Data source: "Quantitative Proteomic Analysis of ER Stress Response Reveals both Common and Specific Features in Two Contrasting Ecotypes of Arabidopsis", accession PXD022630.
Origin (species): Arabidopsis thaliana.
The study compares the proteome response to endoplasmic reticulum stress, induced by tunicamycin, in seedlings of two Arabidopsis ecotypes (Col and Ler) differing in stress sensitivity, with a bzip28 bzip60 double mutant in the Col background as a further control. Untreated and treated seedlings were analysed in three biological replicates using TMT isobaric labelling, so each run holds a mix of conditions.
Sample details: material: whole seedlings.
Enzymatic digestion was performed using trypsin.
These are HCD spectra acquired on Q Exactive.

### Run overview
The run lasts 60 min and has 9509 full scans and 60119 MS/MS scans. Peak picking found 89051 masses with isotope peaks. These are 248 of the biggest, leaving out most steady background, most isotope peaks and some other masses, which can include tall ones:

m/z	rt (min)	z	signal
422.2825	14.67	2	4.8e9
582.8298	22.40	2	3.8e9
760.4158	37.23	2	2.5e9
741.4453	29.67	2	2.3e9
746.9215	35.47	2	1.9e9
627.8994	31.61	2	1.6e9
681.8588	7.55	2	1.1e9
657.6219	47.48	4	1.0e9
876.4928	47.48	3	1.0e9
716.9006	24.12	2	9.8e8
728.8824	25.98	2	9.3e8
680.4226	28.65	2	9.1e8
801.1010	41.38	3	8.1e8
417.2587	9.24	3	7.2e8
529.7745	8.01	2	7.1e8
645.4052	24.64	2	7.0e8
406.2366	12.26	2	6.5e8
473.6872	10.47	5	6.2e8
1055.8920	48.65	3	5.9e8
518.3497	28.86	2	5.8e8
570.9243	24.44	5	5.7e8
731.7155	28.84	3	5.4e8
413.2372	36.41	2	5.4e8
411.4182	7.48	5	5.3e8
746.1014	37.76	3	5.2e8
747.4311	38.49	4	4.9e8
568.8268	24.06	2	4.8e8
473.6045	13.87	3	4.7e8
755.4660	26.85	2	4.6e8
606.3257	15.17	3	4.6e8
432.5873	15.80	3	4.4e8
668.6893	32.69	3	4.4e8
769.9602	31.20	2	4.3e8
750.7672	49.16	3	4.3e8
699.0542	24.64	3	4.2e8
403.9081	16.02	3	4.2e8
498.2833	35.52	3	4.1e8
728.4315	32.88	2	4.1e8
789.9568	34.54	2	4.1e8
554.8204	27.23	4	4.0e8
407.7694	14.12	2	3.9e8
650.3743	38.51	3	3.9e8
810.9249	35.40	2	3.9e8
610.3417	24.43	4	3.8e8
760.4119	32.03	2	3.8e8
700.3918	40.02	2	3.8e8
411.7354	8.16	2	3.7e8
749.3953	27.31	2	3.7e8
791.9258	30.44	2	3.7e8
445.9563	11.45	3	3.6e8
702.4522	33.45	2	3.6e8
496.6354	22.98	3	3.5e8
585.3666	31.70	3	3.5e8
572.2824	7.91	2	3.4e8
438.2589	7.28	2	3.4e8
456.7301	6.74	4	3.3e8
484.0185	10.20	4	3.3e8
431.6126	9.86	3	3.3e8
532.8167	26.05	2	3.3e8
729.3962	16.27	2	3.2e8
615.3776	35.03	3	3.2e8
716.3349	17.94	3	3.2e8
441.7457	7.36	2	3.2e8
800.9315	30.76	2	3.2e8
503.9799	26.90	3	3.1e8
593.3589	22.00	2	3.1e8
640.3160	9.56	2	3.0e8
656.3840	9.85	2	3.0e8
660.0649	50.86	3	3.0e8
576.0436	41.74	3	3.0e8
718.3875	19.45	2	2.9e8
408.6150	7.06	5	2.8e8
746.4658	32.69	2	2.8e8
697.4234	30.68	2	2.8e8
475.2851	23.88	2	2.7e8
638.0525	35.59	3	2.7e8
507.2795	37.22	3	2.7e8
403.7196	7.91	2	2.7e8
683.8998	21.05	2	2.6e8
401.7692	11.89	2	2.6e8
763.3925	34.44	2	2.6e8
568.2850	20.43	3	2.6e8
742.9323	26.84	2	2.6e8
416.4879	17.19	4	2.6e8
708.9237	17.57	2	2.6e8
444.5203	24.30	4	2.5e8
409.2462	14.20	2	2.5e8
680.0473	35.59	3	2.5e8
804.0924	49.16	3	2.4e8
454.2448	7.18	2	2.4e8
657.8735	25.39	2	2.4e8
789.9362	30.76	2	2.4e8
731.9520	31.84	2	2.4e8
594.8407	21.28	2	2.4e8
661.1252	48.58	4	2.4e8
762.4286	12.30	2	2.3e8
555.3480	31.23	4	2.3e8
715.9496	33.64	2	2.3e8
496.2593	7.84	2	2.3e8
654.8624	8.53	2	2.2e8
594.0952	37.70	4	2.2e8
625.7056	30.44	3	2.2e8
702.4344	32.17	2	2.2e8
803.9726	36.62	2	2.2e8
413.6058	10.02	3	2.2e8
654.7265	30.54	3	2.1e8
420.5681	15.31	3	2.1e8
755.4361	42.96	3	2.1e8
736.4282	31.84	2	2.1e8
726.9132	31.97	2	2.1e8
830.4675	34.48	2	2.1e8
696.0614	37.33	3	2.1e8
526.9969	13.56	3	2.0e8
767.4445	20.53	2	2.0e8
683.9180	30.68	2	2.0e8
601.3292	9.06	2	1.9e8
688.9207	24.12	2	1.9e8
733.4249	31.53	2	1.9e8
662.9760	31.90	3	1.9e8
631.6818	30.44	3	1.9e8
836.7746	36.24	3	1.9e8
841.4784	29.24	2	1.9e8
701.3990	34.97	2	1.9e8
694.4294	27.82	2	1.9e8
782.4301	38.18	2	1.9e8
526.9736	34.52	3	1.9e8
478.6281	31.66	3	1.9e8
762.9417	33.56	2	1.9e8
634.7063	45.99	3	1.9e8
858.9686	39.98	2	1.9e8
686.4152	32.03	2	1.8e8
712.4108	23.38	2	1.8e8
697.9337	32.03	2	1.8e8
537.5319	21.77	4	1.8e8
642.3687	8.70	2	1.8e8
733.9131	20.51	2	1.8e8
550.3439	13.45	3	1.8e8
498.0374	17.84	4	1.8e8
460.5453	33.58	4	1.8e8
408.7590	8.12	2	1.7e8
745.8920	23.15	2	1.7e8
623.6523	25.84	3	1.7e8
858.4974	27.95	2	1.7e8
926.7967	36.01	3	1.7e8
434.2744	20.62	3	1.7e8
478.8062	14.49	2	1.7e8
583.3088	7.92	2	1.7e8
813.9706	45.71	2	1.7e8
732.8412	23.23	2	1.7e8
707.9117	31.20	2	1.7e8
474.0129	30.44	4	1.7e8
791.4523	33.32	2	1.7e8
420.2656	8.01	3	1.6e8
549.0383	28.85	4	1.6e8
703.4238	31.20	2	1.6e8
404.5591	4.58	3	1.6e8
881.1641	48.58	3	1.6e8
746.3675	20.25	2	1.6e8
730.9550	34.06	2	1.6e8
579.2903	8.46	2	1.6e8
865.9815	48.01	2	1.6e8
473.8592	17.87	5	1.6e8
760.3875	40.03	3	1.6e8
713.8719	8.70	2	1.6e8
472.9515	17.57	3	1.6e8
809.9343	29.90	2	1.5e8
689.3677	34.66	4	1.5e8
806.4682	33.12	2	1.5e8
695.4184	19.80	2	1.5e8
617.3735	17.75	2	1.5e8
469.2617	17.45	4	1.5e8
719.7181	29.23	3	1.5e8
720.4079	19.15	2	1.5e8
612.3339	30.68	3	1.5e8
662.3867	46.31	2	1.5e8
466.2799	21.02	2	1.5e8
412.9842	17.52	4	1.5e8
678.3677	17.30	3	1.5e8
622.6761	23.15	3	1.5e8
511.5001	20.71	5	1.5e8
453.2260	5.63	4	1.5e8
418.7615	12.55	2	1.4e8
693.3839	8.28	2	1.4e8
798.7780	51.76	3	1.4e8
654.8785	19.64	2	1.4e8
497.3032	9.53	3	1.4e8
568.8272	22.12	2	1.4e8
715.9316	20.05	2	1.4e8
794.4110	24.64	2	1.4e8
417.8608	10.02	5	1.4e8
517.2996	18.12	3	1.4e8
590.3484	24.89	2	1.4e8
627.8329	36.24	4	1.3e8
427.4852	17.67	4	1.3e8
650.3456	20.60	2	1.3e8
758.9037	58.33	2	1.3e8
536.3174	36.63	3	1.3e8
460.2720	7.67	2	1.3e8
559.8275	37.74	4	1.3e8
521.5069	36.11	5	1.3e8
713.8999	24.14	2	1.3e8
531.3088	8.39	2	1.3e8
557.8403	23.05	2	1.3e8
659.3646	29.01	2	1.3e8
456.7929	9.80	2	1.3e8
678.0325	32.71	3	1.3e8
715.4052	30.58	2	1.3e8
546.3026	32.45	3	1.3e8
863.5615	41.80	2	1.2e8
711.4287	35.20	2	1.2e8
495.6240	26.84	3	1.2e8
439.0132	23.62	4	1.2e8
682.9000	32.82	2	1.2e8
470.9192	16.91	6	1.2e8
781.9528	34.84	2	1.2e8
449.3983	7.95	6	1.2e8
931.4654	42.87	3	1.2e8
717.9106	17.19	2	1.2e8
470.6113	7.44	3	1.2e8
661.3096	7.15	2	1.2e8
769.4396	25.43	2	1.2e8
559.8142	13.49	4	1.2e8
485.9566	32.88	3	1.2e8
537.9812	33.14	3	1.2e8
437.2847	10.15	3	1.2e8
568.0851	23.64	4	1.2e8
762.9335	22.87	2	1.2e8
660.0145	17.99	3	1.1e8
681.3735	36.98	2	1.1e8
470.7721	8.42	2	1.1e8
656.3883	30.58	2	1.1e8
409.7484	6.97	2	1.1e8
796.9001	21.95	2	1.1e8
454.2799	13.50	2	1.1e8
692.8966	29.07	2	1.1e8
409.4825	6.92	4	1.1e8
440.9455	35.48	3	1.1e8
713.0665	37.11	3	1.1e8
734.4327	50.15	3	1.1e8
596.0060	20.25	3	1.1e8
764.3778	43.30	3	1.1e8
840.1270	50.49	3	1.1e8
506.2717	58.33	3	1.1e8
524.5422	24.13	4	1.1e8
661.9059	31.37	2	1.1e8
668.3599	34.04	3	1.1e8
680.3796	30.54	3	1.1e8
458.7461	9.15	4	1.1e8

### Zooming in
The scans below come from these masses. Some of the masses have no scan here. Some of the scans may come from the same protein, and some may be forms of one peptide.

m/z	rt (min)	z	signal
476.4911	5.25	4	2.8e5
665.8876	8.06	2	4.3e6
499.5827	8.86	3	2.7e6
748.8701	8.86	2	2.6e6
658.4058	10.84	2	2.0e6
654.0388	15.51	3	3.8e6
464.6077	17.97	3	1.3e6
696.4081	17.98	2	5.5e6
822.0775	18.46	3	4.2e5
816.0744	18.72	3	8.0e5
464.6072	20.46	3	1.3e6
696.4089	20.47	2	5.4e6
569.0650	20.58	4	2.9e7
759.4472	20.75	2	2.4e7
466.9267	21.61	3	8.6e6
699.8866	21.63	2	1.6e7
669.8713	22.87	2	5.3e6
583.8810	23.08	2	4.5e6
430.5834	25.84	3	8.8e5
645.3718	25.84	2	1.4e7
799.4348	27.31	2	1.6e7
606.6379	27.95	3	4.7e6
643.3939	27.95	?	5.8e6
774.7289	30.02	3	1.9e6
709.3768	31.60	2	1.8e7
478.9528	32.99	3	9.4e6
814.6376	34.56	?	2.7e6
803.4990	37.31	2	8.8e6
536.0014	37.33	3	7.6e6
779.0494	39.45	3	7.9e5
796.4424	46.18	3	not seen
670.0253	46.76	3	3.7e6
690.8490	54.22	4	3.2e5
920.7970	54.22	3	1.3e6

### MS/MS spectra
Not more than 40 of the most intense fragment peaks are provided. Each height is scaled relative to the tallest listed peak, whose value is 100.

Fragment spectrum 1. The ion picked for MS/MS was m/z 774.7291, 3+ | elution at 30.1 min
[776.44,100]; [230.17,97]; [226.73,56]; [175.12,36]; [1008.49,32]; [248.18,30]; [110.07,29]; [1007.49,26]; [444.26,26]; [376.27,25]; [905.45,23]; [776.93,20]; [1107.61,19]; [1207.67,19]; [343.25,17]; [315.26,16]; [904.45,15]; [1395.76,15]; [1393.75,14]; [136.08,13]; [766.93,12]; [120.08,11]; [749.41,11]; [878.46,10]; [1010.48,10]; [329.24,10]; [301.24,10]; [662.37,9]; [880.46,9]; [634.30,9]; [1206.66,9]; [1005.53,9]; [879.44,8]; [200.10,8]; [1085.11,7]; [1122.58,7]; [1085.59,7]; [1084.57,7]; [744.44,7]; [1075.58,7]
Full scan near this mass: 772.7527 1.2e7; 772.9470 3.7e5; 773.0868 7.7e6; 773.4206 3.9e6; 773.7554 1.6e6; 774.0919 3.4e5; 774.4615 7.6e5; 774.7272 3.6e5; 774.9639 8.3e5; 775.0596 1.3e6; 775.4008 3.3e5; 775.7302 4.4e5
Labelled peaks: y1+ +R = 175.12, y9+ = 904.45, b4+ = 662.37, b5+ +S = 749.41, b6+ +E = 878.46, b7+ +E = 1007.49, tag ion = 230.17, b7+ isotope = 1008.49
ID: (tmt)-MISTSEEIAQVGTISANGER - 0.90

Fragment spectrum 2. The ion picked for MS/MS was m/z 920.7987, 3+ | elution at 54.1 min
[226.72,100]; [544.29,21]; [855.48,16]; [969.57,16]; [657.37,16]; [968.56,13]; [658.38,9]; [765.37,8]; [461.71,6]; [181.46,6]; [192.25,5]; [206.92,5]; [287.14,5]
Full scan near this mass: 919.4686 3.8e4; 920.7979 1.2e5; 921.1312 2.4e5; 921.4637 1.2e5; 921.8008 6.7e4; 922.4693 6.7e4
Labelled peaks: y6+ = 765.37, b3+ +(tmt)-QAD = 544.29, b4+ +L = 657.37, b6+ +PT = 855.48, b7+ +I = 968.56, b4+ isotope = 658.38, b7+ isotope = 969.57
ID: (tmt)-QADLPTIPSTLEEELETNPFMR - 0.60 / something else - 0.40

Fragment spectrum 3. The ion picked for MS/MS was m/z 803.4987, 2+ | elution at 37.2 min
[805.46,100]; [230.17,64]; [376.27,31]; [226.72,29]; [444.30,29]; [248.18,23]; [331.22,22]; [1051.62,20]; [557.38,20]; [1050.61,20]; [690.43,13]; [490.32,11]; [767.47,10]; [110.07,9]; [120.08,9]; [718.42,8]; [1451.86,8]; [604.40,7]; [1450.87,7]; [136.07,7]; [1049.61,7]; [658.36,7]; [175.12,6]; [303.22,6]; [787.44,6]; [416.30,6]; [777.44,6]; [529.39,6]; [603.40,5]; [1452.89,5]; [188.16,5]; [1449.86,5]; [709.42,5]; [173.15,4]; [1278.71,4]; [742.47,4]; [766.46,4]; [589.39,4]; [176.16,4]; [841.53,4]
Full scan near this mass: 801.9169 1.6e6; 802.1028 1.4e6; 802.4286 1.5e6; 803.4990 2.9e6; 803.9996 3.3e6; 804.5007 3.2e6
Labelled peaks: y1+ +K(tmt) = 376.27, y2+ +N = 490.32, y3+ +L = 603.40, y4+ +Y = 766.46, y7+ +PSV = 1049.61, b1+ +(tmt)-T = 331.22, b2+ +L = 444.30, b3+ +L = 557.38, a1+ = 303.22, a2+ = 416.30, a3+ = 529.39, imm. Y = 136.07, tag ion = 230.17
ID: (tmt)-TLLPSVYLNK(tmt) - 0.99

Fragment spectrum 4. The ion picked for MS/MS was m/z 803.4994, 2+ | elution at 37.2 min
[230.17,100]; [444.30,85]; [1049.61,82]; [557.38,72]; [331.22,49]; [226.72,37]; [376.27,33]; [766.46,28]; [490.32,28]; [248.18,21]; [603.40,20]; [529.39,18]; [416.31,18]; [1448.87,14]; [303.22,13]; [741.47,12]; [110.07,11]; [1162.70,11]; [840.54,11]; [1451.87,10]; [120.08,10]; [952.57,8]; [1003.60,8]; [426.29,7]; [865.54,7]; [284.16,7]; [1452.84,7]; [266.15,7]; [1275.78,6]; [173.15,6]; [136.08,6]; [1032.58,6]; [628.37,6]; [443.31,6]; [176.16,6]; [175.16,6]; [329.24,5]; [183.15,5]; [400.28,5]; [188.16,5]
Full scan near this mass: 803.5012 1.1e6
Same precursor as scan 3 and at about the same time. Recurring here: that scan's b1+, b2+, b3+, y1+, y2+, y3+, y4+ and y7+.
Labelled peaks: y1+ +K(tmt) = 376.27, y2+ +N = 490.32, y3+ +L = 603.40, y4+ +Y = 766.46, y5+ +V = 865.54, y6+ +S = 952.57, y7+ +P = 1049.61, y8+ +L = 1162.70, y9+ +L = 1275.78, b1+ +(tmt)-T = 331.22, b2+ +L = 444.30, b3+ +L = 557.38, b5+ +PS = 741.47, b6+ +V = 840.54, b7+ +Y = 1003.60, y7-NH3+ = 1032.58, b2-H2O+ = 426.29, a1+ = 303.22, a2+ = 416.31, a3+ = 529.39, PSV-H2O internal = 266.15, PSV internal = 284.16, imm. Y = 136.08, tag ion = 230.17
ID: (tmt)-TLLPSVYLNK(tmt) - 0.99

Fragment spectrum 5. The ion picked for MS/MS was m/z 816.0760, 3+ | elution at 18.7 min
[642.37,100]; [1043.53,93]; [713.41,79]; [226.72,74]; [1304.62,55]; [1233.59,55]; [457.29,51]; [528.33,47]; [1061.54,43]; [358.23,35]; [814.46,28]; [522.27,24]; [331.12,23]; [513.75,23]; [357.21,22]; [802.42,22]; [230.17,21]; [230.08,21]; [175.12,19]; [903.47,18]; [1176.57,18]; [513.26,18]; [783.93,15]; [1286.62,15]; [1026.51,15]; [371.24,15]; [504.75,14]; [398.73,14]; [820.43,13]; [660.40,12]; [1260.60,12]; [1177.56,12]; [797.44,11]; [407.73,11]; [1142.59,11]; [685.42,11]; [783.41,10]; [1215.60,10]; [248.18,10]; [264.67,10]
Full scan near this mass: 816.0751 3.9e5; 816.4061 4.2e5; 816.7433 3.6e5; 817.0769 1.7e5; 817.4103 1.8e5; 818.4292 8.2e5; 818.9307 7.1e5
Labelled peaks: no ion series assigned
ID: unidentified

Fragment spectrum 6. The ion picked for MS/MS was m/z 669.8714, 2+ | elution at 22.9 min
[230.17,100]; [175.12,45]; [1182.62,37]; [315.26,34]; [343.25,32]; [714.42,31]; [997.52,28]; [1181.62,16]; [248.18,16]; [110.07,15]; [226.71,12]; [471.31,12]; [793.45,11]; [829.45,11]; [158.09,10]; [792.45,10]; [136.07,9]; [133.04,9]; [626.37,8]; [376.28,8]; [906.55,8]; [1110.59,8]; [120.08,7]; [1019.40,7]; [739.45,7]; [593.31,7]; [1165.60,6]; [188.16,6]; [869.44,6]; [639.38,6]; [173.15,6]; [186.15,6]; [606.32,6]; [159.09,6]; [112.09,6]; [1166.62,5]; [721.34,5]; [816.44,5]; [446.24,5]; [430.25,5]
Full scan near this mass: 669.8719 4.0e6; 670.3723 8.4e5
Labelled peaks: y1+ +R = 175.12, b1+ +(tmt)-L = 343.25, b2+ +Q = 471.31, b5+ +YGT = 792.45, y1-NH3+ = 158.09, a1+ = 315.26, imm. R-NH3 = 112.09, imm. C(cam) = 133.04, imm. Y = 136.07, tag ion = 230.17
ID: (tmt)-LQYGTLC(cam)VR - 0.99

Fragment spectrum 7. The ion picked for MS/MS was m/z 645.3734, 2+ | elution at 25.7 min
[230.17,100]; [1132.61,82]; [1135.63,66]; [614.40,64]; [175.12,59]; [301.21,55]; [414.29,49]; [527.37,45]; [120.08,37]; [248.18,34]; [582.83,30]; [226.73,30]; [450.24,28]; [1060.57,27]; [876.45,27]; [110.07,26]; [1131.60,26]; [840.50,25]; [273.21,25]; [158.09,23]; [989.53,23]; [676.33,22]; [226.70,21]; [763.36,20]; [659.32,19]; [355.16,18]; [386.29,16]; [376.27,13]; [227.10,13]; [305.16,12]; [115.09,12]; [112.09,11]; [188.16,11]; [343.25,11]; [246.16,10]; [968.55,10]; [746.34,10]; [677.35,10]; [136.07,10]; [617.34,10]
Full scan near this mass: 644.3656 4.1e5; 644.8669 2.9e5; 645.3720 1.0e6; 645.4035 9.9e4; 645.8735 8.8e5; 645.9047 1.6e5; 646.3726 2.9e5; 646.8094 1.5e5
Labelled peaks: y1+ +R = 175.12, y3+ +QF = 450.24, y5+ +PE = 676.33, y6+ +S = 763.36, y7+ +L = 876.45, y8+ +I = 989.53, b1+ +(tmt)-A = 301.21, b2+ +I = 414.29, b3+ +L = 527.37, b4+ +S = 614.40, b6+ +PE = 840.50, b7+ +Q = 968.55, y1-NH3+ = 158.09, y2-NH3+ = 305.16, y5-NH3+ = 659.32, y6-NH3+ = 746.34, a1+ = 273.21, a2+ = 386.29, PE internal = 227.10, PEQ internal = 355.16, imm. R-NH3 = 112.09, imm. F = 120.08, tag ion = 230.17, y5+ isotope = 677.35
ID: (tmt)-AILSPEQFR - 0.99

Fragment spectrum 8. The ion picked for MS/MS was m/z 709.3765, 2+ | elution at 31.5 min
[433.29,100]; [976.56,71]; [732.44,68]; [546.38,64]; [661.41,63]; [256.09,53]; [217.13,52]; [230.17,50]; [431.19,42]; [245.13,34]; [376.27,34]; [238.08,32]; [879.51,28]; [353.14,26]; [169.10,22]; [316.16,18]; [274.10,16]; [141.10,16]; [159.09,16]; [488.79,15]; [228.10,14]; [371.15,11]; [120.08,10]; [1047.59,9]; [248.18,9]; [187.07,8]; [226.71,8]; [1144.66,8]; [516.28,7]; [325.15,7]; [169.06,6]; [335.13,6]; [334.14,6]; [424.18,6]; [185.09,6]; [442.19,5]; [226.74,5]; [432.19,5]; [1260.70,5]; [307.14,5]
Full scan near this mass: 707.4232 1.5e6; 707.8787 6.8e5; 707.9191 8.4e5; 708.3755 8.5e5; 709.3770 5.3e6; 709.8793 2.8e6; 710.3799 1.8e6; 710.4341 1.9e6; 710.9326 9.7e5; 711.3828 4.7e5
Labelled peaks: y1+ +K(tmt) = 376.27, y2+ +G = 433.29, y3+ +I = 546.38, y4+ +D = 661.41, y5+ +A = 732.44, y6+ +F = 879.51, y7+ +P = 976.56, y7++ = 488.79, y8+ +A = 1047.59, b2+ +(ac)-GS = 187.07, b3+ +S = 274.10, b4+ +P = 371.15, b5+ +A = 442.19, b2-H2O+ = 169.06, b3-H2O+ = 256.09, b4-H2O+ = 353.14, b5-H2O+ = 424.18, PA-CO internal = 141.10, PA internal = 169.10, SP internal = 185.09, PF-CO internal = 217.13, PF internal = 245.13, APF internal = 316.16, FAD internal = 334.14, PFAD internal = 431.19, imm. F = 120.08, tag ion = 230.17, PFAD internal isotope = 432.19
ID: (ac)-GSSPAPFADIGK(tmt) - 0.99

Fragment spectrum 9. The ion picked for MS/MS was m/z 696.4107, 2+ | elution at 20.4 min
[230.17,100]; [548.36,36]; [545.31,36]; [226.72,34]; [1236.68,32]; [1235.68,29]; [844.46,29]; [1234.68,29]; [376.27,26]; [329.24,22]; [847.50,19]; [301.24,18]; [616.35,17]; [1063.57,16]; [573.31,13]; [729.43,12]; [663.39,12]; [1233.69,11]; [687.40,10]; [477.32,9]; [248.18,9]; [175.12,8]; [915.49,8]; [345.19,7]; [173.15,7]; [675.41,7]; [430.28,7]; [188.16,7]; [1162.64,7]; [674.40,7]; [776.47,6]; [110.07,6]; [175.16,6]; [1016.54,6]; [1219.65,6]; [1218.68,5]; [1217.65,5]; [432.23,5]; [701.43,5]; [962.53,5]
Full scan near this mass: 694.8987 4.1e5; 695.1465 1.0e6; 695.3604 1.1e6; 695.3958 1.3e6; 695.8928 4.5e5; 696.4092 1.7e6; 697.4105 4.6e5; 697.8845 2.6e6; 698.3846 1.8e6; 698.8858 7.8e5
Labelled peaks: y1+ +K(tmt) = 376.27, y2+ +T = 477.32, y3+ +A = 548.36, y4+ +N(deam) = 663.39, y5+ +L = 776.47, y6+ +A = 847.50, y7+ +D = 962.53, y8+ +T = 1063.57, b1+ +(tmt)-V = 329.24, b2+ +T = 430.28, b3+ +D = 545.31, b4+ +A = 616.35, b5+ +L = 729.43, b6+ +N(deam) = 844.46, b7+ +A = 915.49, b8+ +T = 1016.54, a1+ = 301.24, a5+ = 701.43, parent-H2O++ = 687.40, tag ion = 230.17
ID: (tmt)-VTDALN(deam)ATK(tmt) - 0.99

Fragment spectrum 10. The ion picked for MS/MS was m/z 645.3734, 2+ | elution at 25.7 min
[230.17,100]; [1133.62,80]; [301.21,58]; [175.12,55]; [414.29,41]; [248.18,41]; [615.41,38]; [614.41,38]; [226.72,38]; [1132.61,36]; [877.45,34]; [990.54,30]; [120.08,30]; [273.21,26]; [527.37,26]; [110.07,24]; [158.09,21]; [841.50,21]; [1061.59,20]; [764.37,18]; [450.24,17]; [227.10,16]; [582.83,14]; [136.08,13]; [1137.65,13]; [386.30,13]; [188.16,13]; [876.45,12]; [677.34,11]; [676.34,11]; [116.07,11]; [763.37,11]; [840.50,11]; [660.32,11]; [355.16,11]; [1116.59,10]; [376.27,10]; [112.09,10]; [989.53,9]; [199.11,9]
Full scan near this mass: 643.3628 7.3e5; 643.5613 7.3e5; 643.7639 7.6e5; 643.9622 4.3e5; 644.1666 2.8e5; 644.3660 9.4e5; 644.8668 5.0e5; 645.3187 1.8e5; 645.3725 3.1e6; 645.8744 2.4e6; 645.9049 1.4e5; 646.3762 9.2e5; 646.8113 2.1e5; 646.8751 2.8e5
The same precursor as scan 7 and at about the same time. The peaks in common include scan 7's b4+, b6+, y1+, y3+, y5+, y6+, y7+ and y8+.
Labelled peaks: y1+ +R = 175.12, y3+ +QF = 450.24, y5+ +PE = 676.34, y6+ +S = 763.37, y7+ +L = 876.45, y8+ +I = 989.53, b1+ +(tmt)-A = 301.21, b2+ +I = 414.29, b3+ +L = 527.37, b4+ +S = 614.41, b6+ +PE = 840.50, y1-NH3+ = 158.09, a1+ = 273.21, a2+ = 386.30, PEQ internal = 355.16, imm. R-NH3 = 112.09, imm. F = 120.08, tag ion = 230.17
ID: (tmt)-AILSPEQFR - 0.99

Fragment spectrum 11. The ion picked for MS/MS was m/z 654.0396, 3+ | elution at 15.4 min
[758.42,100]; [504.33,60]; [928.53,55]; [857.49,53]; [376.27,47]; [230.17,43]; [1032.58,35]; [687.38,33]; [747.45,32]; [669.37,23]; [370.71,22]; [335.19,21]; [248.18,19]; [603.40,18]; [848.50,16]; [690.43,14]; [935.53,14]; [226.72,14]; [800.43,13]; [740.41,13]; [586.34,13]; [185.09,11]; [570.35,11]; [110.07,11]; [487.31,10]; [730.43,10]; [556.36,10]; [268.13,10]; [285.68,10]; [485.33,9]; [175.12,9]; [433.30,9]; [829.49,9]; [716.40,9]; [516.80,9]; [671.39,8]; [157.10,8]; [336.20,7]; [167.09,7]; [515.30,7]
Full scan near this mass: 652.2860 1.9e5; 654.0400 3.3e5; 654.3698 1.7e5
Labelled peaks: y1+ +K(tmt) = 376.27, y2+ +Q = 504.33, y3+ +V = 603.40, y4+ +S = 690.43, y5+ +G = 747.45, y6+ +T = 848.50, y7+ +S = 935.53, y8+ +P = 1032.58, y8++ = 516.80, b3+ +(tmt)-PTS = 515.30, b4+ +A = 586.34, b5+ +T = 687.38, b6+ +A = 758.42, b7+ +V = 857.49, b8+ +A = 928.53, y5-NH3+ = 730.43, b5-H2O+ = 669.37, b6-H2O+ = 740.41, a3+ = 487.31, a7+ = 829.49, PS-CO internal = 157.10, PS internal = 185.09, tag ion = 230.17
ID: (tmt)-PTSATAVAPSTGSVQK(tmt) - 0.99

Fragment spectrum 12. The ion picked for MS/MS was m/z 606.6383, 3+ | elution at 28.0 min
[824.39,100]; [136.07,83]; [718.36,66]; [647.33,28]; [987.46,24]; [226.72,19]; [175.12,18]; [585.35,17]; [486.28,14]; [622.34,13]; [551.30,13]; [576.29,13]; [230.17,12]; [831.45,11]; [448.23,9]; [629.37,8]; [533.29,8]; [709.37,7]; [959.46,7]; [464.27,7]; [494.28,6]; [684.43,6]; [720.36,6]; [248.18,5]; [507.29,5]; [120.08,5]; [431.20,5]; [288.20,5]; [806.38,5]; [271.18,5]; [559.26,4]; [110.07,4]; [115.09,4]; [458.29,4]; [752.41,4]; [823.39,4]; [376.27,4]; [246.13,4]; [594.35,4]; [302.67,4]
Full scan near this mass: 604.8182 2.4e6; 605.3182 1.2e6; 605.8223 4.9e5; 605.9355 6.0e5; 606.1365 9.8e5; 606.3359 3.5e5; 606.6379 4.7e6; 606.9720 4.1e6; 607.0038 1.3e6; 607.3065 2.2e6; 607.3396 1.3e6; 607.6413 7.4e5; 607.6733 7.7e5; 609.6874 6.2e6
Labelled peaks: y1+ +R = 175.12, y2+ +L = 288.20, y3+ +C(cam) = 448.23, y4+ +Q = 576.29, y5+ +A = 647.33, y6+ +A = 718.36, y7+ +I = 831.45, b2+ +(tmt)-SF = 464.27, b3+ +S = 551.30, b4+ +A = 622.34, b5+ +S = 709.37, b6+ +D = 824.39, b7+ +Y = 987.46, y2-NH3+ = 271.18, y3-NH3+ = 431.20, y4-NH3+ = 559.26, b3-H2O+ = 533.29, b6-H2O+ = 806.38, a7+ = 959.46, imm. F = 120.08, imm. Y = 136.07, tag ion = 230.17
ID: (tmt)-SFSASDYIAAQC(cam)LR - 0.99

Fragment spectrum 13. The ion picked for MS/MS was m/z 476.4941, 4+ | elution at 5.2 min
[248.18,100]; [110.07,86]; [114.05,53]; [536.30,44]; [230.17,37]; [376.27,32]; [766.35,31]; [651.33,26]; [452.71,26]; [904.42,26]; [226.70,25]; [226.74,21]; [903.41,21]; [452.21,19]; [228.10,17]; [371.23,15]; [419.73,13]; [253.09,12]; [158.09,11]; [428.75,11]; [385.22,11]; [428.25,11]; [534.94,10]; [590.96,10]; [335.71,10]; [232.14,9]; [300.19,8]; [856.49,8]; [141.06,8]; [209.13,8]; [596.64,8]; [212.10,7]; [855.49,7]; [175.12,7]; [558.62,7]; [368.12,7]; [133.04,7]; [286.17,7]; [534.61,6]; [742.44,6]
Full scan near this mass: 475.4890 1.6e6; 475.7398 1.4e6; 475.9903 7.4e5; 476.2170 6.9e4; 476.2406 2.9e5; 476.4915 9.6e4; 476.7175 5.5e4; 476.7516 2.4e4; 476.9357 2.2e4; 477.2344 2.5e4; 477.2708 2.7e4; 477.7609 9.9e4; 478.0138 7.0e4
Labelled peaks: no ion series assigned
ID: unknown

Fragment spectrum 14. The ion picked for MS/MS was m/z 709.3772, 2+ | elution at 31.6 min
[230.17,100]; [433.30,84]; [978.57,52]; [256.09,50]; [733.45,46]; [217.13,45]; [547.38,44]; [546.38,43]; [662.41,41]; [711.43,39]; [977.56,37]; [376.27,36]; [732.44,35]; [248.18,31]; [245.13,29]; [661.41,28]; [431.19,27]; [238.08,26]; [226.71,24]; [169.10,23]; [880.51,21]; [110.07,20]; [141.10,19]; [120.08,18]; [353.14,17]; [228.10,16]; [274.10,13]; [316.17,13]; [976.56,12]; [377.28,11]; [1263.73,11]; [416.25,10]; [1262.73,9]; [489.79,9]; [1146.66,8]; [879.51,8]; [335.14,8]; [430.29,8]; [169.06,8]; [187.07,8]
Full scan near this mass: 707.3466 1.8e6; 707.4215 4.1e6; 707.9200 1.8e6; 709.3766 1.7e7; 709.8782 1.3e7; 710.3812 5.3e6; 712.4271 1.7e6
The same precursor as scan 8 and at about the same time. Recurring here: scan 8's b3+, y1+, y2+, y3+, y4+, y5+, y6+ and y7+.
Labelled peaks: y1+ +K(tmt) = 376.27, y2+ +G = 433.30, y3+ +I = 546.38, y4+ +D = 661.41, y5+ +A = 732.44, y6+ +F = 879.51, y7+ +P = 976.56, b2+ +(ac)-GS = 187.07, b3+ +S = 274.10, b2-H2O+ = 169.06, b3-H2O+ = 256.09, b4-H2O+ = 353.14, APF internal = 316.17, PFAD internal = 431.19, imm. F = 120.08, tag ion = 230.17, y1+ isotope = 377.28
ID: (ac)-GSSPAPFADIGK(tmt) - 0.99

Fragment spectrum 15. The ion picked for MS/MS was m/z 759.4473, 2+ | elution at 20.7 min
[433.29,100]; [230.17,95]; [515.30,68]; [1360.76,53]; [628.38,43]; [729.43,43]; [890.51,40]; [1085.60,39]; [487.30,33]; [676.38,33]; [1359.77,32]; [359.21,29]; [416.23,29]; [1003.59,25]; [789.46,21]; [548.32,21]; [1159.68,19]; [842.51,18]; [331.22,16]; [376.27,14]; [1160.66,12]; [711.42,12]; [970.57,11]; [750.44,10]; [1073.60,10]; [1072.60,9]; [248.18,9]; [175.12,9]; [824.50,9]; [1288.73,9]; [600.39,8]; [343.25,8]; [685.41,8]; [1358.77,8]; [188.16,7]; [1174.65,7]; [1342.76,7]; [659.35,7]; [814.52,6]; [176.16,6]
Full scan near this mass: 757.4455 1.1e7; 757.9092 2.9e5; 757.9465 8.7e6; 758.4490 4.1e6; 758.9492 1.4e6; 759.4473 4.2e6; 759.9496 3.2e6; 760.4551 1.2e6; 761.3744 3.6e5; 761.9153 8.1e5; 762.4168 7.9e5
Labelled peaks: y1+ +K(tmt) = 376.27, y2+ +G = 433.29, y3+ +D = 548.32, y4+ +Q = 676.38, y5+ +I = 789.46, y6+ +T = 890.51, y7+ +I = 1003.59, y9+ +GV = 1159.68, b1+ +(tmt)-E = 359.21, b2+ +G = 416.23, b3+ +V = 515.30, b4+ +I = 628.38, b5+ +T = 729.43, b6+ +I = 842.51, b7+ +Q = 970.57, b8+ +D = 1085.60, y4-NH3+ = 659.35, b5-H2O+ = 711.42, b6-H2O+ = 824.50, a1+ = 331.22, a3+ = 487.30, a4+ = 600.39, a6+ = 814.52, parent-H2O++ = 750.44, tag ion = 230.17
ID: (tmt)-EGVITIQDGK(tmt) - 0.99

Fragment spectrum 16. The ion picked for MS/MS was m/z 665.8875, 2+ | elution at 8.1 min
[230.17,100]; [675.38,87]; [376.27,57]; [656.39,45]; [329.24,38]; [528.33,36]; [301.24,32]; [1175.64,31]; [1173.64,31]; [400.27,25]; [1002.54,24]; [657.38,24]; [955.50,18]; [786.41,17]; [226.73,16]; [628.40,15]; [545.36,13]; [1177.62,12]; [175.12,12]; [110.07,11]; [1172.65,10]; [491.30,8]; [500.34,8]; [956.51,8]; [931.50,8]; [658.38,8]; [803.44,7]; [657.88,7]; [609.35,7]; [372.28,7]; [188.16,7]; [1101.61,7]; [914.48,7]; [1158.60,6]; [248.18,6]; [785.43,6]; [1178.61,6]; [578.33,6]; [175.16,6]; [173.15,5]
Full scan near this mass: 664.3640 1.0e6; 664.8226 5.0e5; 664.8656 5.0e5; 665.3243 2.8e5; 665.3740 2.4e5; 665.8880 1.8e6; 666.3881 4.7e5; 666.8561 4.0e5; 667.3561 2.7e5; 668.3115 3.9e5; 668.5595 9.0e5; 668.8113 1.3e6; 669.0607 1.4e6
Labelled peaks: y1+ +K(tmt) = 376.27, y2+ +D = 491.30, y3+ +S = 578.33, y4+ +P = 675.38, y5+ +Q = 803.44, y6+ +Q = 931.50, y7+ +A = 1002.54, b1+ +(tmt)-V = 329.24, b2+ +A = 400.27, b3+ +Q = 528.33, b4+ +Q = 656.39, b7+ +PSD = 955.50, y5-H2O+ = 785.43, y5-NH3+ = 786.41, y6-NH3+ = 914.48, a1+ = 301.24, a2+ = 372.28, a3+ = 500.34, a4+ = 628.40, tag ion = 230.17, b4+ isotope = 657.38, b4+ 2nd isotope = 658.38, b7+ isotope = 956.51
ID: (tmt)-VAQQPSDK(tmt) - 0.99

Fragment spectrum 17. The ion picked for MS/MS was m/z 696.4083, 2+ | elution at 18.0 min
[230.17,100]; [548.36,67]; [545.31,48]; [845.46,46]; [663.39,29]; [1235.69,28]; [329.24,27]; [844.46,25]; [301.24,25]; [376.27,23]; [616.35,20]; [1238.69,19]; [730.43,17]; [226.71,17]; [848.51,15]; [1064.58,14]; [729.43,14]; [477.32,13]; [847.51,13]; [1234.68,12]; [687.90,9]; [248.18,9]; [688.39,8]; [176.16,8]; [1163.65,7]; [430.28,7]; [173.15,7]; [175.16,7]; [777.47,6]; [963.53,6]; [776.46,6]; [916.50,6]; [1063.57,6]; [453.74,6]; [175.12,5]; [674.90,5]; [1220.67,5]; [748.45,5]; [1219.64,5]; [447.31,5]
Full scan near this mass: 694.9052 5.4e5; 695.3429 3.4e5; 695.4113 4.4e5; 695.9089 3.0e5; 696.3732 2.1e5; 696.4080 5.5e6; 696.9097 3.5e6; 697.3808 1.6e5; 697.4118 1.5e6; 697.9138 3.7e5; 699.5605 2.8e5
Same precursor as scan 9, but 2 min earlier. Recurring here: that scan's b6+, y1+, y2+, y3+, y4+, y5+, y6+ and y8+.
Labelled peaks: y1+ +K(tmt) = 376.27, y2+ +T = 477.32, y3+ +A = 548.36, y4+ +N(deam) = 663.39, y5+ +L = 776.46, y6+ +A = 847.51, y8+ +TD = 1063.57, b1+ +(tmt)-V = 329.24, b2+ +T = 430.28, b3+ +D = 545.31, b4+ +A = 616.35, b5+ +L = 729.43, b6+ +N(deam) = 844.46, a1+ = 301.24, parent-NH3++ = 687.90, tag ion = 230.17
ID: (tmt)-VTDALN(deam)ATK(tmt) - 0.99

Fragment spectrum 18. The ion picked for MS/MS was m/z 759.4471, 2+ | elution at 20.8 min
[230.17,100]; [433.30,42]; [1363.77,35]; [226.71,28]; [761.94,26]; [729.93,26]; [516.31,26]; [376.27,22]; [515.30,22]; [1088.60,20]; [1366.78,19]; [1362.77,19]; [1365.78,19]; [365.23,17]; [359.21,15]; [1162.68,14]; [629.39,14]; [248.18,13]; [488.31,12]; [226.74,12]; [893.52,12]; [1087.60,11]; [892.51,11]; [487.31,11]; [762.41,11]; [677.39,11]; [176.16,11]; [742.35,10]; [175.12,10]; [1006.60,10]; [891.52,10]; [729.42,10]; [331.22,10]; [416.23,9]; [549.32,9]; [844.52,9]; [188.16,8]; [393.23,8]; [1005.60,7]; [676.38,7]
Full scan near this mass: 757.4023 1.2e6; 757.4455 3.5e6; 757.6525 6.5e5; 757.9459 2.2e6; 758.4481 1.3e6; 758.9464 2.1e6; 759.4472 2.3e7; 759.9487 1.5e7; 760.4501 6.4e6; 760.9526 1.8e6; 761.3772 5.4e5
The same precursor as scan 15 and at about the same time. Shared peaks include scan 15's b1+, b2+, b3+, y1+, y2+ and y4+.
Labelled peaks: y1+ +K(tmt) = 376.27, y2+ +G = 433.30, y4+ +QD = 676.38, b1+ +(tmt)-E = 359.21, b2+ +G = 416.23, b3+ +V = 515.30, a1+ = 331.22, a3+ = 487.31, tag ion = 230.17
ID: (tmt)-EGVITIQDGK(tmt) - 0.99

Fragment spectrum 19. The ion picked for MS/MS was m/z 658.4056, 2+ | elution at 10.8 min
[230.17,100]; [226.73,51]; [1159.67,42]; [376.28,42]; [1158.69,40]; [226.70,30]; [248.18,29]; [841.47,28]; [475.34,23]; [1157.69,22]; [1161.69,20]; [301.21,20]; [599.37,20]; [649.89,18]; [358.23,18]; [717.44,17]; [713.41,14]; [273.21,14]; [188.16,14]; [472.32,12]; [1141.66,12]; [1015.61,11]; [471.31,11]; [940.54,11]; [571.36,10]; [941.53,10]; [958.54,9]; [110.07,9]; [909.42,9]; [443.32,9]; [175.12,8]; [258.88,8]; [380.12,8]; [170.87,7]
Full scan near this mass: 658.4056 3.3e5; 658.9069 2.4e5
Labelled peaks: y1+ +K(tmt) = 376.28, y2+ +V = 475.34, y4+ +NQ = 717.44, y7+ +GLQ = 1015.61, b1+ +(tmt)-A = 301.21, b2+ +G = 358.23, b3+ +L = 471.31, b4+ +Q = 599.37, b5+ +N = 713.41, b6+ +Q = 841.47, b7+ +V = 940.54, a1+ = 273.21, a3+ = 443.32, parent-NH3++ = 649.89, tag ion = 230.17, b7+ isotope = 941.53
ID: (tmt)-AGLQNQVK(tmt) - 0.99

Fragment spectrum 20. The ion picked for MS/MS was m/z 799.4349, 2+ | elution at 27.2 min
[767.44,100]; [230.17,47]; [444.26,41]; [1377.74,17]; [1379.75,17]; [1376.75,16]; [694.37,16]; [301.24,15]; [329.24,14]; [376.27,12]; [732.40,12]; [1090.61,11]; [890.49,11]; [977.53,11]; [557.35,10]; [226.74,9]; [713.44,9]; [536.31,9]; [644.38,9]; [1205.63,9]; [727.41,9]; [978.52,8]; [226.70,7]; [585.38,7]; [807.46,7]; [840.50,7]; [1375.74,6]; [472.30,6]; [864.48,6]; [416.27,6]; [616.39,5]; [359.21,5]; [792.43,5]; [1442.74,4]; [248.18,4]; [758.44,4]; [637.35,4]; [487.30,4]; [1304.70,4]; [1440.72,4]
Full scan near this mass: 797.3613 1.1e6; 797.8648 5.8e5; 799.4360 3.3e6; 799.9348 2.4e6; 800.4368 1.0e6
Labelled peaks: y1+ +K(tmt) = 376.27, y2+ +C(cam) = 536.31, y3+ +T = 637.35, y4+ +G = 694.37, y5+ +L = 807.46, b1+ +(tmt)-V = 329.24, b2+ +D = 444.26, b3+ +L = 557.35, b4+ +S = 644.38, y6-CH4SO+ = 890.49, y7-CH4SO+ = 977.53, y8-CH4SO+ = 1090.61, y9-CH4SO+ = 1205.63, b5-CH4SO+ = 727.41, b6-CH4SO+ = 840.50, a1+ = 301.24, a2+ = 416.27, a4+ = 616.39, parent-CH4SO++ = 767.44, tag ion = 230.17, y7-CH4SO+ isotope = 978.52
ID: (tmt)-VDLSM(ox)LGTC(cam)K(tmt) - 0.99

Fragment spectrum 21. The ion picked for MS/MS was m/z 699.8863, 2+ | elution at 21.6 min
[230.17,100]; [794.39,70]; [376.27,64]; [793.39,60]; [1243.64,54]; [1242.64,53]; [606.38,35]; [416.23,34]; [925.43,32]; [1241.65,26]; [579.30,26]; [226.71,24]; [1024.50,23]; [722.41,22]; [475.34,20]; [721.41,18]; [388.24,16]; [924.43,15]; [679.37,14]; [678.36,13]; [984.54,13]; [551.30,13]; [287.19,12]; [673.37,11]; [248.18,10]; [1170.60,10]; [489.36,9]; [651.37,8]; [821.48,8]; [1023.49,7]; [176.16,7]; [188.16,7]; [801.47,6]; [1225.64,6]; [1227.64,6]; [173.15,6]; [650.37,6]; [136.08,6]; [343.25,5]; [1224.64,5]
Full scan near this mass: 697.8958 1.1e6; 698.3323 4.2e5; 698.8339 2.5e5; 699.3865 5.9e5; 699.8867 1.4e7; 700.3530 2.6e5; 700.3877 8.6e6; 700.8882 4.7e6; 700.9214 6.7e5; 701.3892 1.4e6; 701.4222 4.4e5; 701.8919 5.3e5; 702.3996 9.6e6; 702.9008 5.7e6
Labelled peaks: y1+ +K(tmt) = 376.27, y2+ +V = 475.34, y3+ +M = 606.38, y4+ +D = 721.41, b1+ +(tmt)-G = 287.19, b2+ +E = 416.23, b3+ +Y = 579.30, b4+ +V = 678.36, b5+ +D = 793.39, b6+ +M = 924.43, b7+ +V = 1023.49, a2+ = 388.24, a3+ = 551.30, a4+ = 650.37, imm. Y = 136.08, tag ion = 230.17
ID: (tmt)-GEYVDMVK(tmt) - 0.99

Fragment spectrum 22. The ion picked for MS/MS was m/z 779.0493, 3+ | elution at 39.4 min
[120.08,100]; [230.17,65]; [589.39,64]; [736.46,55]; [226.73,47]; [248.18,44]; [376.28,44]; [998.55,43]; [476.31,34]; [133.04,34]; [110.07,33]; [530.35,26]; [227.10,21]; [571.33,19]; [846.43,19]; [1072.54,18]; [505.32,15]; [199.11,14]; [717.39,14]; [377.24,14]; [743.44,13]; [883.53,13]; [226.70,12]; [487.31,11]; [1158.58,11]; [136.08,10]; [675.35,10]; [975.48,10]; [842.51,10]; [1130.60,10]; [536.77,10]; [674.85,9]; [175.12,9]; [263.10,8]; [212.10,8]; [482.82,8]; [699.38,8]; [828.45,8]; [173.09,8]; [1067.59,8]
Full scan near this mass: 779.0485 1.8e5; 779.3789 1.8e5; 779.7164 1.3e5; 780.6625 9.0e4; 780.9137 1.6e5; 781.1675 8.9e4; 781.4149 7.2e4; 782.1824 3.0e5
Labelled peaks: no ion series assigned
ID: unidentified

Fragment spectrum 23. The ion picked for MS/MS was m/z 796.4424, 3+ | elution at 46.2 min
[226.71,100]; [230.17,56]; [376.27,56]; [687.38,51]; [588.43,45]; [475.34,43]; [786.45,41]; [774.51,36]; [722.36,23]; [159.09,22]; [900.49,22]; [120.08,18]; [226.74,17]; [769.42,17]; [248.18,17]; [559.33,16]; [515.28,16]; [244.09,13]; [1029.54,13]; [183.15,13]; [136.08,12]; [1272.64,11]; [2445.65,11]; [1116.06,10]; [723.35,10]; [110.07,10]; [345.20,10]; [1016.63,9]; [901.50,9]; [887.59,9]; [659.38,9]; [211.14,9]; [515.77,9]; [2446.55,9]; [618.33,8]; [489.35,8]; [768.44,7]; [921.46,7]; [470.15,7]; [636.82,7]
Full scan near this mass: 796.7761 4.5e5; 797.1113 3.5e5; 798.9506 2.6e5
Labelled peaks: y1+ +K(tmt) = 376.27, y2+ +V = 475.34, y3+ +I = 588.43, y4+ +W = 774.51, y5+ +L = 887.59, y6+ +E = 1016.63, b1+ +(tmt)-D = 345.20, b3+ +TL = 559.33, b4+ +Q = 687.38, b5+ +V = 786.45, b6+ +N = 900.49, b7+ +E = 1029.54, b5-H2O+ = 768.44, b5-NH3+ = 769.42, a4+ = 659.38, NE internal = 244.09, imm. W = 159.09, tag ion = 230.17, b6+ isotope = 901.50
ID: (tmt)-DTLQVNEQDVELWIVK(tmt) - 0.99

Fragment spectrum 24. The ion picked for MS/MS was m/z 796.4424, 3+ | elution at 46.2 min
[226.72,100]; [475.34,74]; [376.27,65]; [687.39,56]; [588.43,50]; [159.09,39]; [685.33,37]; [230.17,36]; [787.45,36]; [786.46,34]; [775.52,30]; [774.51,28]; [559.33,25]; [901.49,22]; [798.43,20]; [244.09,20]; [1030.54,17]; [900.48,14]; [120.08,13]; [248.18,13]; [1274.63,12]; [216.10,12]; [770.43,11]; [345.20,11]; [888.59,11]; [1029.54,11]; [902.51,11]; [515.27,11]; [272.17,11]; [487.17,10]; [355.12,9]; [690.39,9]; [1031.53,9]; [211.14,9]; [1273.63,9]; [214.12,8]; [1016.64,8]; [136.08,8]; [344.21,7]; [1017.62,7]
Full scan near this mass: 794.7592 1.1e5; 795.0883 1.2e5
The same precursor as scan 23 and at about the same time. The peaks in common include that scan's b4+, b5+, b7+, y1+, y2+, y3+, y4+ and y6+.
Labelled peaks: y1+ +K(tmt) = 376.27, y2+ +V = 475.34, y3+ +I = 588.43, y4+ +W = 774.51, y6+ +EL = 1016.64, b1+ +(tmt)-D = 345.20, b3+ +TL = 559.33, b4+ +Q = 687.39, b5+ +V = 786.46, b7+ +NE = 1029.54, VN internal = 214.12, NE-CO internal = 216.10, NE internal = 244.09, NEQD internal = 487.17, imm. W = 159.09, tag ion = 230.17
ID: (tmt)-DTLQVNEQDVELWIVK(tmt) - 0.99

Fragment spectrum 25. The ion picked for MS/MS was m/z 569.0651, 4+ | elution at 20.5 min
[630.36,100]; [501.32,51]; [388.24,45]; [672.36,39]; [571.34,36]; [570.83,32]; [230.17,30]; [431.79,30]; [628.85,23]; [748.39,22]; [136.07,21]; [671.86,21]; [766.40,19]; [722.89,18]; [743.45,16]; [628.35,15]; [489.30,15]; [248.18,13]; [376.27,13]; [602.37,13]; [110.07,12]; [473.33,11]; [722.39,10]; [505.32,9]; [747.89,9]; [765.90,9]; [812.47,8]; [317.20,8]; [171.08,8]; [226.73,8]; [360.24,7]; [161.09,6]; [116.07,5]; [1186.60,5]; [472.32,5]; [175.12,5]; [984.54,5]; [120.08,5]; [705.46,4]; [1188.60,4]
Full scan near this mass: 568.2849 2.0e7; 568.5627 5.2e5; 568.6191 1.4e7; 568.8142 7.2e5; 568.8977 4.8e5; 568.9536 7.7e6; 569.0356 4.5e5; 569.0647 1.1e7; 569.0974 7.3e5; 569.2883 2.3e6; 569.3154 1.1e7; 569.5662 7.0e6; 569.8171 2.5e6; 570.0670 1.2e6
Labelled peaks: y1+ +K(tmt) = 376.27, y2+ +E = 505.32, y3++ +K(tmt) = 431.79, y4++ +D = 489.30, y5++ +Y = 570.83, y6++ +D = 628.35, y7++ +S = 671.86, y8++ +T = 722.39, y9++ +S = 765.90, b1+ +(tmt)-S = 317.20, b2+ +A = 388.24, b3+ +I = 501.32, b4+ +E = 630.36, b5+ +L = 743.45, b6-H2O+ = 812.47, a2+ = 360.24, a3+ = 473.33, a4+ = 602.37, imm. Y = 136.07, tag ion = 230.17, y5++ isotope = 571.34, y6++ isotope = 628.85
ID: (tmt)-SAIELSTSDYDK(tmt)EK(tmt) - 0.99

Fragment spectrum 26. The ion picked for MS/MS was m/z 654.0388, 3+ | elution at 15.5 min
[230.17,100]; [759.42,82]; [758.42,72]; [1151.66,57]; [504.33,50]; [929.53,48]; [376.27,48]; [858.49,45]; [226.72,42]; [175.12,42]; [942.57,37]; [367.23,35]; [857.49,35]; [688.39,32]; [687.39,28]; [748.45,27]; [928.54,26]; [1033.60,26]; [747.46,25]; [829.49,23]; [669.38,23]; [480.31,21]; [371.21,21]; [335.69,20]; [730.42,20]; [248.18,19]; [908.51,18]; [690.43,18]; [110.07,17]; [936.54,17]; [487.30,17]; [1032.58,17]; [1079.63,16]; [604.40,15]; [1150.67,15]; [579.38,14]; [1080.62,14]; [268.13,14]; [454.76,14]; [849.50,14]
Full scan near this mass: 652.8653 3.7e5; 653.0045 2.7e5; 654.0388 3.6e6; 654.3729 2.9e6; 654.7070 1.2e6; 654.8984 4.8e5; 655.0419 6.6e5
The same precursor as scan 11 and at about the same time. Recurring here: that scan's b6+, b7+, b8+, y1+, y2+, y4+, y5+ and y8+.
Labelled peaks: y1+ +K(tmt) = 376.27, y2+ +Q = 504.33, y4+ +SV = 690.43, y5+ +G = 747.46, y8+ +PST = 1032.58, b5+ = 687.39, b6+ +A = 758.42, b7+ +V = 857.49, b8+ +A = 928.54, y5-NH3+ = 730.42, b5-H2O+ = 669.38, a3+ = 487.30, a7+ = 829.49, tag ion = 230.17
ID: (tmt)-PTSATAVAPSTGSVQK(tmt) - 0.99

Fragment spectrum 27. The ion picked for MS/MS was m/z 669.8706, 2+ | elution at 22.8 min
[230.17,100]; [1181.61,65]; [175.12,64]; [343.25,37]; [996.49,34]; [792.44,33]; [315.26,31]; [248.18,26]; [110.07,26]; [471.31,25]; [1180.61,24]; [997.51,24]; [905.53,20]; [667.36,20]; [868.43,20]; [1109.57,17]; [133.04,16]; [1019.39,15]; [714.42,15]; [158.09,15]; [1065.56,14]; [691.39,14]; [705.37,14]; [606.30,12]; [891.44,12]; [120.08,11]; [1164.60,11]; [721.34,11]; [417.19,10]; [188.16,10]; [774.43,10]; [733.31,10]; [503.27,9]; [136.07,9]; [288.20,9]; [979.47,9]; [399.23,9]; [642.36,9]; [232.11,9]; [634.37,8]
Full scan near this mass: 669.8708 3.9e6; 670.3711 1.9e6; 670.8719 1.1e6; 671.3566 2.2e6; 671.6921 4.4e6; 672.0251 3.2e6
The same precursor as scan 6 and at about the same time. Recurring here: that scan's b1+, b2+, b5+ and y1+.
Labelled peaks: y1+ +R = 175.12, y6+ = 705.37, y7+ +Y = 868.43, y8+ +Q = 996.49, b1+ +(tmt)-L = 343.25, b2+ +Q = 471.31, b3+ +Y = 634.37, b4+ +G = 691.39, b5+ +T = 792.44, b6+ +L = 905.53, b7+ +C(cam) = 1065.56, y1-NH3+ = 158.09, y3-NH3+ = 417.19, y8-NH3+ = 979.47, b5-H2O+ = 774.43, a1+ = 315.26, imm. C(cam) = 133.04, imm. Y = 136.07, tag ion = 230.17
ID: (tmt)-LQYGTLC(cam)VR - 0.99

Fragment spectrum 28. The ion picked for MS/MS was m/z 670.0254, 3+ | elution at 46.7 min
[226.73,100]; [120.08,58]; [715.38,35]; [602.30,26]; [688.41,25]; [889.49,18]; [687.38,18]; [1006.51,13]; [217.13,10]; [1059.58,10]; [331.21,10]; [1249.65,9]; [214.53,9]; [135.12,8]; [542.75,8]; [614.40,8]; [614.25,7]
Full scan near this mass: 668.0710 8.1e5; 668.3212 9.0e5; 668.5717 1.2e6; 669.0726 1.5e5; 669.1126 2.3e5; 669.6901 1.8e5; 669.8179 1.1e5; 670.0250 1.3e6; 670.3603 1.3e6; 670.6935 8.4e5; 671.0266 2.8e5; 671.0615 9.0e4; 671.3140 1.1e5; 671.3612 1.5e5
Labelled peaks: y3+ +VGR = 331.21, y6+ +PFI = 688.41, y8+ +SN = 889.49, y10+ +GL = 1059.58, b4+ = 602.30, b5+ +L = 715.38, b8+ +FSG = 1006.51, a5+ = 687.38, imm. F = 120.08
ID: (tmt)-GEEGLFSGLSNPFIVGR - 0.45 / (tmt)-GEEGLFSGLSNPFLVGR - 0.45
I/L variants: identical fragment masses.

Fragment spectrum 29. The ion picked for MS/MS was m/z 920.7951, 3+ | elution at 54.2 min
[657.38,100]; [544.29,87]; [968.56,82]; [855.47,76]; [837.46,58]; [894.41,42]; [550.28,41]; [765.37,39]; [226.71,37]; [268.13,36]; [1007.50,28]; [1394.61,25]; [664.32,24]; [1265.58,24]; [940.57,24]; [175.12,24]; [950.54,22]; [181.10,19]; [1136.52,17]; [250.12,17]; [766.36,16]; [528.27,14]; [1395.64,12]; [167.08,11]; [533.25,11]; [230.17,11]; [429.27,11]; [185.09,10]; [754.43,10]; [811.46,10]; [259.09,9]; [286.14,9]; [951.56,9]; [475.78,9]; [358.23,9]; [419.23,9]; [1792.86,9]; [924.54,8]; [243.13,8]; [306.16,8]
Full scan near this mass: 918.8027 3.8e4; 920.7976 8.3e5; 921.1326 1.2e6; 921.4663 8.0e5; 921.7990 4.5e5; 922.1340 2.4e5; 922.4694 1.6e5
Labelled peaks: y1+ +R = 175.12, y2+ +M = 306.16, y4+ +PF = 550.28, y5+ +N = 664.32, y6+ +T = 765.37, y7+ +E = 894.41, y8+ +L = 1007.50, y9+ +E = 1136.52, y10+ +E = 1265.58, y11+ +E = 1394.61, y15+ = 1792.86, b1+ +(tmt)-Q = 358.23, b2+ +A = 429.27, b3+ +D = 544.29, b4+ +L = 657.38, b5+ +P = 754.43, b6+ +T = 855.47, b7+ +I = 968.56, y4-NH3+ = 533.25, b6-H2O+ = 837.46, b7-H2O+ = 950.54, a7+ = 940.57, PS-H2O internal = 167.08, PS internal = 185.09, LE internal = 243.13, EE internal = 259.09, PST-H2O internal = 268.13, PST internal = 286.14, PSTLE internal = 528.27, tag ion = 230.17, y6+ isotope = 766.36, b7-H2O+ isotope = 951.56, y11+ isotope = 1395.64
ID: (tmt)-QADLPTIPSTLEEELETNPFMR - 0.90

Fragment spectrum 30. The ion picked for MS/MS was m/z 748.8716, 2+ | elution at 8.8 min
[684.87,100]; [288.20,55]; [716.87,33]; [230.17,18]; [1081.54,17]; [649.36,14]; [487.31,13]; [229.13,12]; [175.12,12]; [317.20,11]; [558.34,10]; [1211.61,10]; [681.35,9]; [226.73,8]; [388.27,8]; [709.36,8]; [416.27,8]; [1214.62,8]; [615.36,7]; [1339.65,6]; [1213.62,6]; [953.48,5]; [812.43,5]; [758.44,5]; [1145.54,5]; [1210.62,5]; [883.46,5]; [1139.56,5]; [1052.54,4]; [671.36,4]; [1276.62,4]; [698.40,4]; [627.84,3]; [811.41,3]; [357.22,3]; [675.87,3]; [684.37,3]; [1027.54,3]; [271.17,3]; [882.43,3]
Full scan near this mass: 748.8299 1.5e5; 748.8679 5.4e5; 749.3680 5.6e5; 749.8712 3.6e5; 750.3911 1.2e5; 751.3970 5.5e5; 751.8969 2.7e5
Labelled peaks: y1+ +R = 175.12, y2+ +L = 288.20, b1+ +(tmt)-S = 317.20, b2+ +V = 416.27, b3+ +A = 487.31, b4+ +A = 558.34, b5+ +G = 615.36, y2-NH3+ = 271.17, b6-CH4SO+ = 698.40, b7-CH4SO+ = 812.43, b10-CH4SO+ = 1145.54, a2+ = 388.27, parent-CH4SO++ = 716.87, tag ion = 230.17
ID: (tmt)-SVAAGM(ox)NAM(ox)DLR - 0.99

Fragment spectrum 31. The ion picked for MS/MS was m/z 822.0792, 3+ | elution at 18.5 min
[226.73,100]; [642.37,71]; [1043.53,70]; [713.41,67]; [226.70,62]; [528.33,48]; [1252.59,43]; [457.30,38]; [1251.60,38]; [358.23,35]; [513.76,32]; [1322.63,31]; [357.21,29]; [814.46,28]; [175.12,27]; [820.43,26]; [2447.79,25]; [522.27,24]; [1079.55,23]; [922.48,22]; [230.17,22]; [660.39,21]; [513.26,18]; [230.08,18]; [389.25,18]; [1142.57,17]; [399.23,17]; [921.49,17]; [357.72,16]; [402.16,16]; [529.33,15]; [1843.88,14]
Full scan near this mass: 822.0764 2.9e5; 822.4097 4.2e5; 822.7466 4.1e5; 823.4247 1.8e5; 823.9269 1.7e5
Labelled peaks: y1+ +R = 175.12, y3+ +LT = 389.25, y6+ +ATV = 660.39, y7+ +C(cam) = 820.43, y8+ +T = 921.49, y10+ +GT = 1079.55, y12+ +GD = 1251.60, y13+ +A = 1322.63, b1+ +(tmt)-Q = 358.23, b2+ +V = 457.30, b3+ +A = 528.33, b4+ +N = 642.37, b5+ +A = 713.41, b6+ +T = 814.46, b8+ +ND = 1043.53, ND internal = 230.08, ATND internal = 402.16, tag ion = 230.17, b3+ isotope = 529.33, y12+ isotope = 1252.59
ID: (tmt)-QVANATNDVAGDGTTC(cam)ATVLTR - 0.99

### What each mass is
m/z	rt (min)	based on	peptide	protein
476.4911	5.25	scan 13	unknown	-
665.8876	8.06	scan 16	(tmt)-VAQQPSDK(tmt)	F14P3.15
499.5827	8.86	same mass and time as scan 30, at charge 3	(tmt)-SVAAGM(ox)NAM(ox)DLR	CPN60 (or a close relative)
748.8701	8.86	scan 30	(tmt)-SVAAGM(ox)NAM(ox)DLR	CPN60 (or a close relative)
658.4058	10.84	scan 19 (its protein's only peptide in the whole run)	(tmt)-AGLQNQVK(tmt)	At5g58090 (rests on one peptide)
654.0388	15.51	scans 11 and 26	(tmt)-PTSATAVAPSTGSVQK(tmt)	MSRB9
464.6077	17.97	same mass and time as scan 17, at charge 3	(tmt)-VTDALN(deam)ATK(tmt)	CPN60 (or a close relative)
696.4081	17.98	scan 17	(tmt)-VTDALN(deam)ATK(tmt)	CPN60 (or a close relative)
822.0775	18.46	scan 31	(tmt)-QVANATNDVAGDGTTC(cam)ATVLTR	CPN60 (or a close relative)
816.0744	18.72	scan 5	unknown	-
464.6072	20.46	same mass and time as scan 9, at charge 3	(tmt)-VTDALN(deam)ATK(tmt)	CPN60 (or a close relative)
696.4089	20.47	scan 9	(tmt)-VTDALN(deam)ATK(tmt)	CPN60 (or a close relative)
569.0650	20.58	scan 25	(tmt)-SAIELSTSDYDK(tmt)EK(tmt)	CPN60
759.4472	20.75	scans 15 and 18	(tmt)-EGVITIQDGK(tmt)	CPN60 (or a close relative)
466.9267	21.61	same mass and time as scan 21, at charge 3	(tmt)-GEYVDMVK(tmt)	CPN60
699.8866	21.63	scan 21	(tmt)-GEYVDMVK(tmt)	CPN60
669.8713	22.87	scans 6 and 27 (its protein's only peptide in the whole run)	(tmt)-LQYGTLC(cam)VR	PGLP2 (rests on one peptide)
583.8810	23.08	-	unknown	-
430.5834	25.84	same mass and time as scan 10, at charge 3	(tmt)-AILSPEQFR	MSRB9 (or a close relative)
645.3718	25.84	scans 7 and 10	(tmt)-AILSPEQFR	MSRB9 (or a close relative)
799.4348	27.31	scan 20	(tmt)-VDLSM(ox)LGTC(cam)K(tmt)	CPN60
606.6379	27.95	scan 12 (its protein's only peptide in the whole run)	(tmt)-SFSASDYIAAQC(cam)LR	FAAH (rests on one peptide)
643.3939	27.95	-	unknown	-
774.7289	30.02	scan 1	(tmt)-MISTSEEIAQVGTISANGER	CPN60
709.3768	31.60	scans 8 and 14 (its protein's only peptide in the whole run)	(ac)-GSSPAPFADIGK(tmt)	VDAC4 (rests on one peptide)
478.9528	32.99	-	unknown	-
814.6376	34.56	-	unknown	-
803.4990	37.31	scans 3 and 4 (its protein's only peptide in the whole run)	(tmt)-TLLPSVYLNK(tmt)	UPP (rests on one peptide)
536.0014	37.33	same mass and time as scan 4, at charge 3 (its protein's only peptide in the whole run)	(tmt)-TLLPSVYLNK(tmt)	UPP (rests on one peptide)
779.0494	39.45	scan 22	unknown	-
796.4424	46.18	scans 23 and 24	(tmt)-DTLQVNEQDVELWIVK(tmt)	F14P3.15
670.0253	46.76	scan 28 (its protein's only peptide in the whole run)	(tmt)-GEEGLFSGLSNPFIVGR (I or L uncertain)	ASB1 (or a close relative) (rests on one peptide)
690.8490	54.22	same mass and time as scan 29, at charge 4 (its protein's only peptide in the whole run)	(tmt)-QADLPTIPSTLEEELETNPFMR	GLX2-2 (rests on one peptide)
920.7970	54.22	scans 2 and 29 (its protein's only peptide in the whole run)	(tmt)-QADLPTIPSTLEEELETNPFMR	GLX2-2 (rests on one peptide)

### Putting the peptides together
- Scans 1, 9, 15, 17, 18, 20, 21, 25, 30 and 31: 8 peptides of Chaperonin CPN60, mitochondrial (CPN60, P29197). These scans cover residues 106-127, 136-147, 167-186, 202-211, 342-351, 381-394, 426-434 and 514-521 of its 577 residues. 4 of the peptides could also come from a close relative.
- Scans 7, 10, 11 and 26: 2 peptides of Peptide methionine sulfoxide reductase B9 (MSRB9, Q84JT6). These scans cover residues 2-17 and 24-32 of its 143 residues. 1 of the peptides could also come from a close relative.
- Scans 16, 23 and 24: 2 peptides of Eukaryotic translation initiation factor 3 subunit M (F14P3.15, Q8W4A0). These scans cover residues 107-114 and 322-337 of its 417 residues.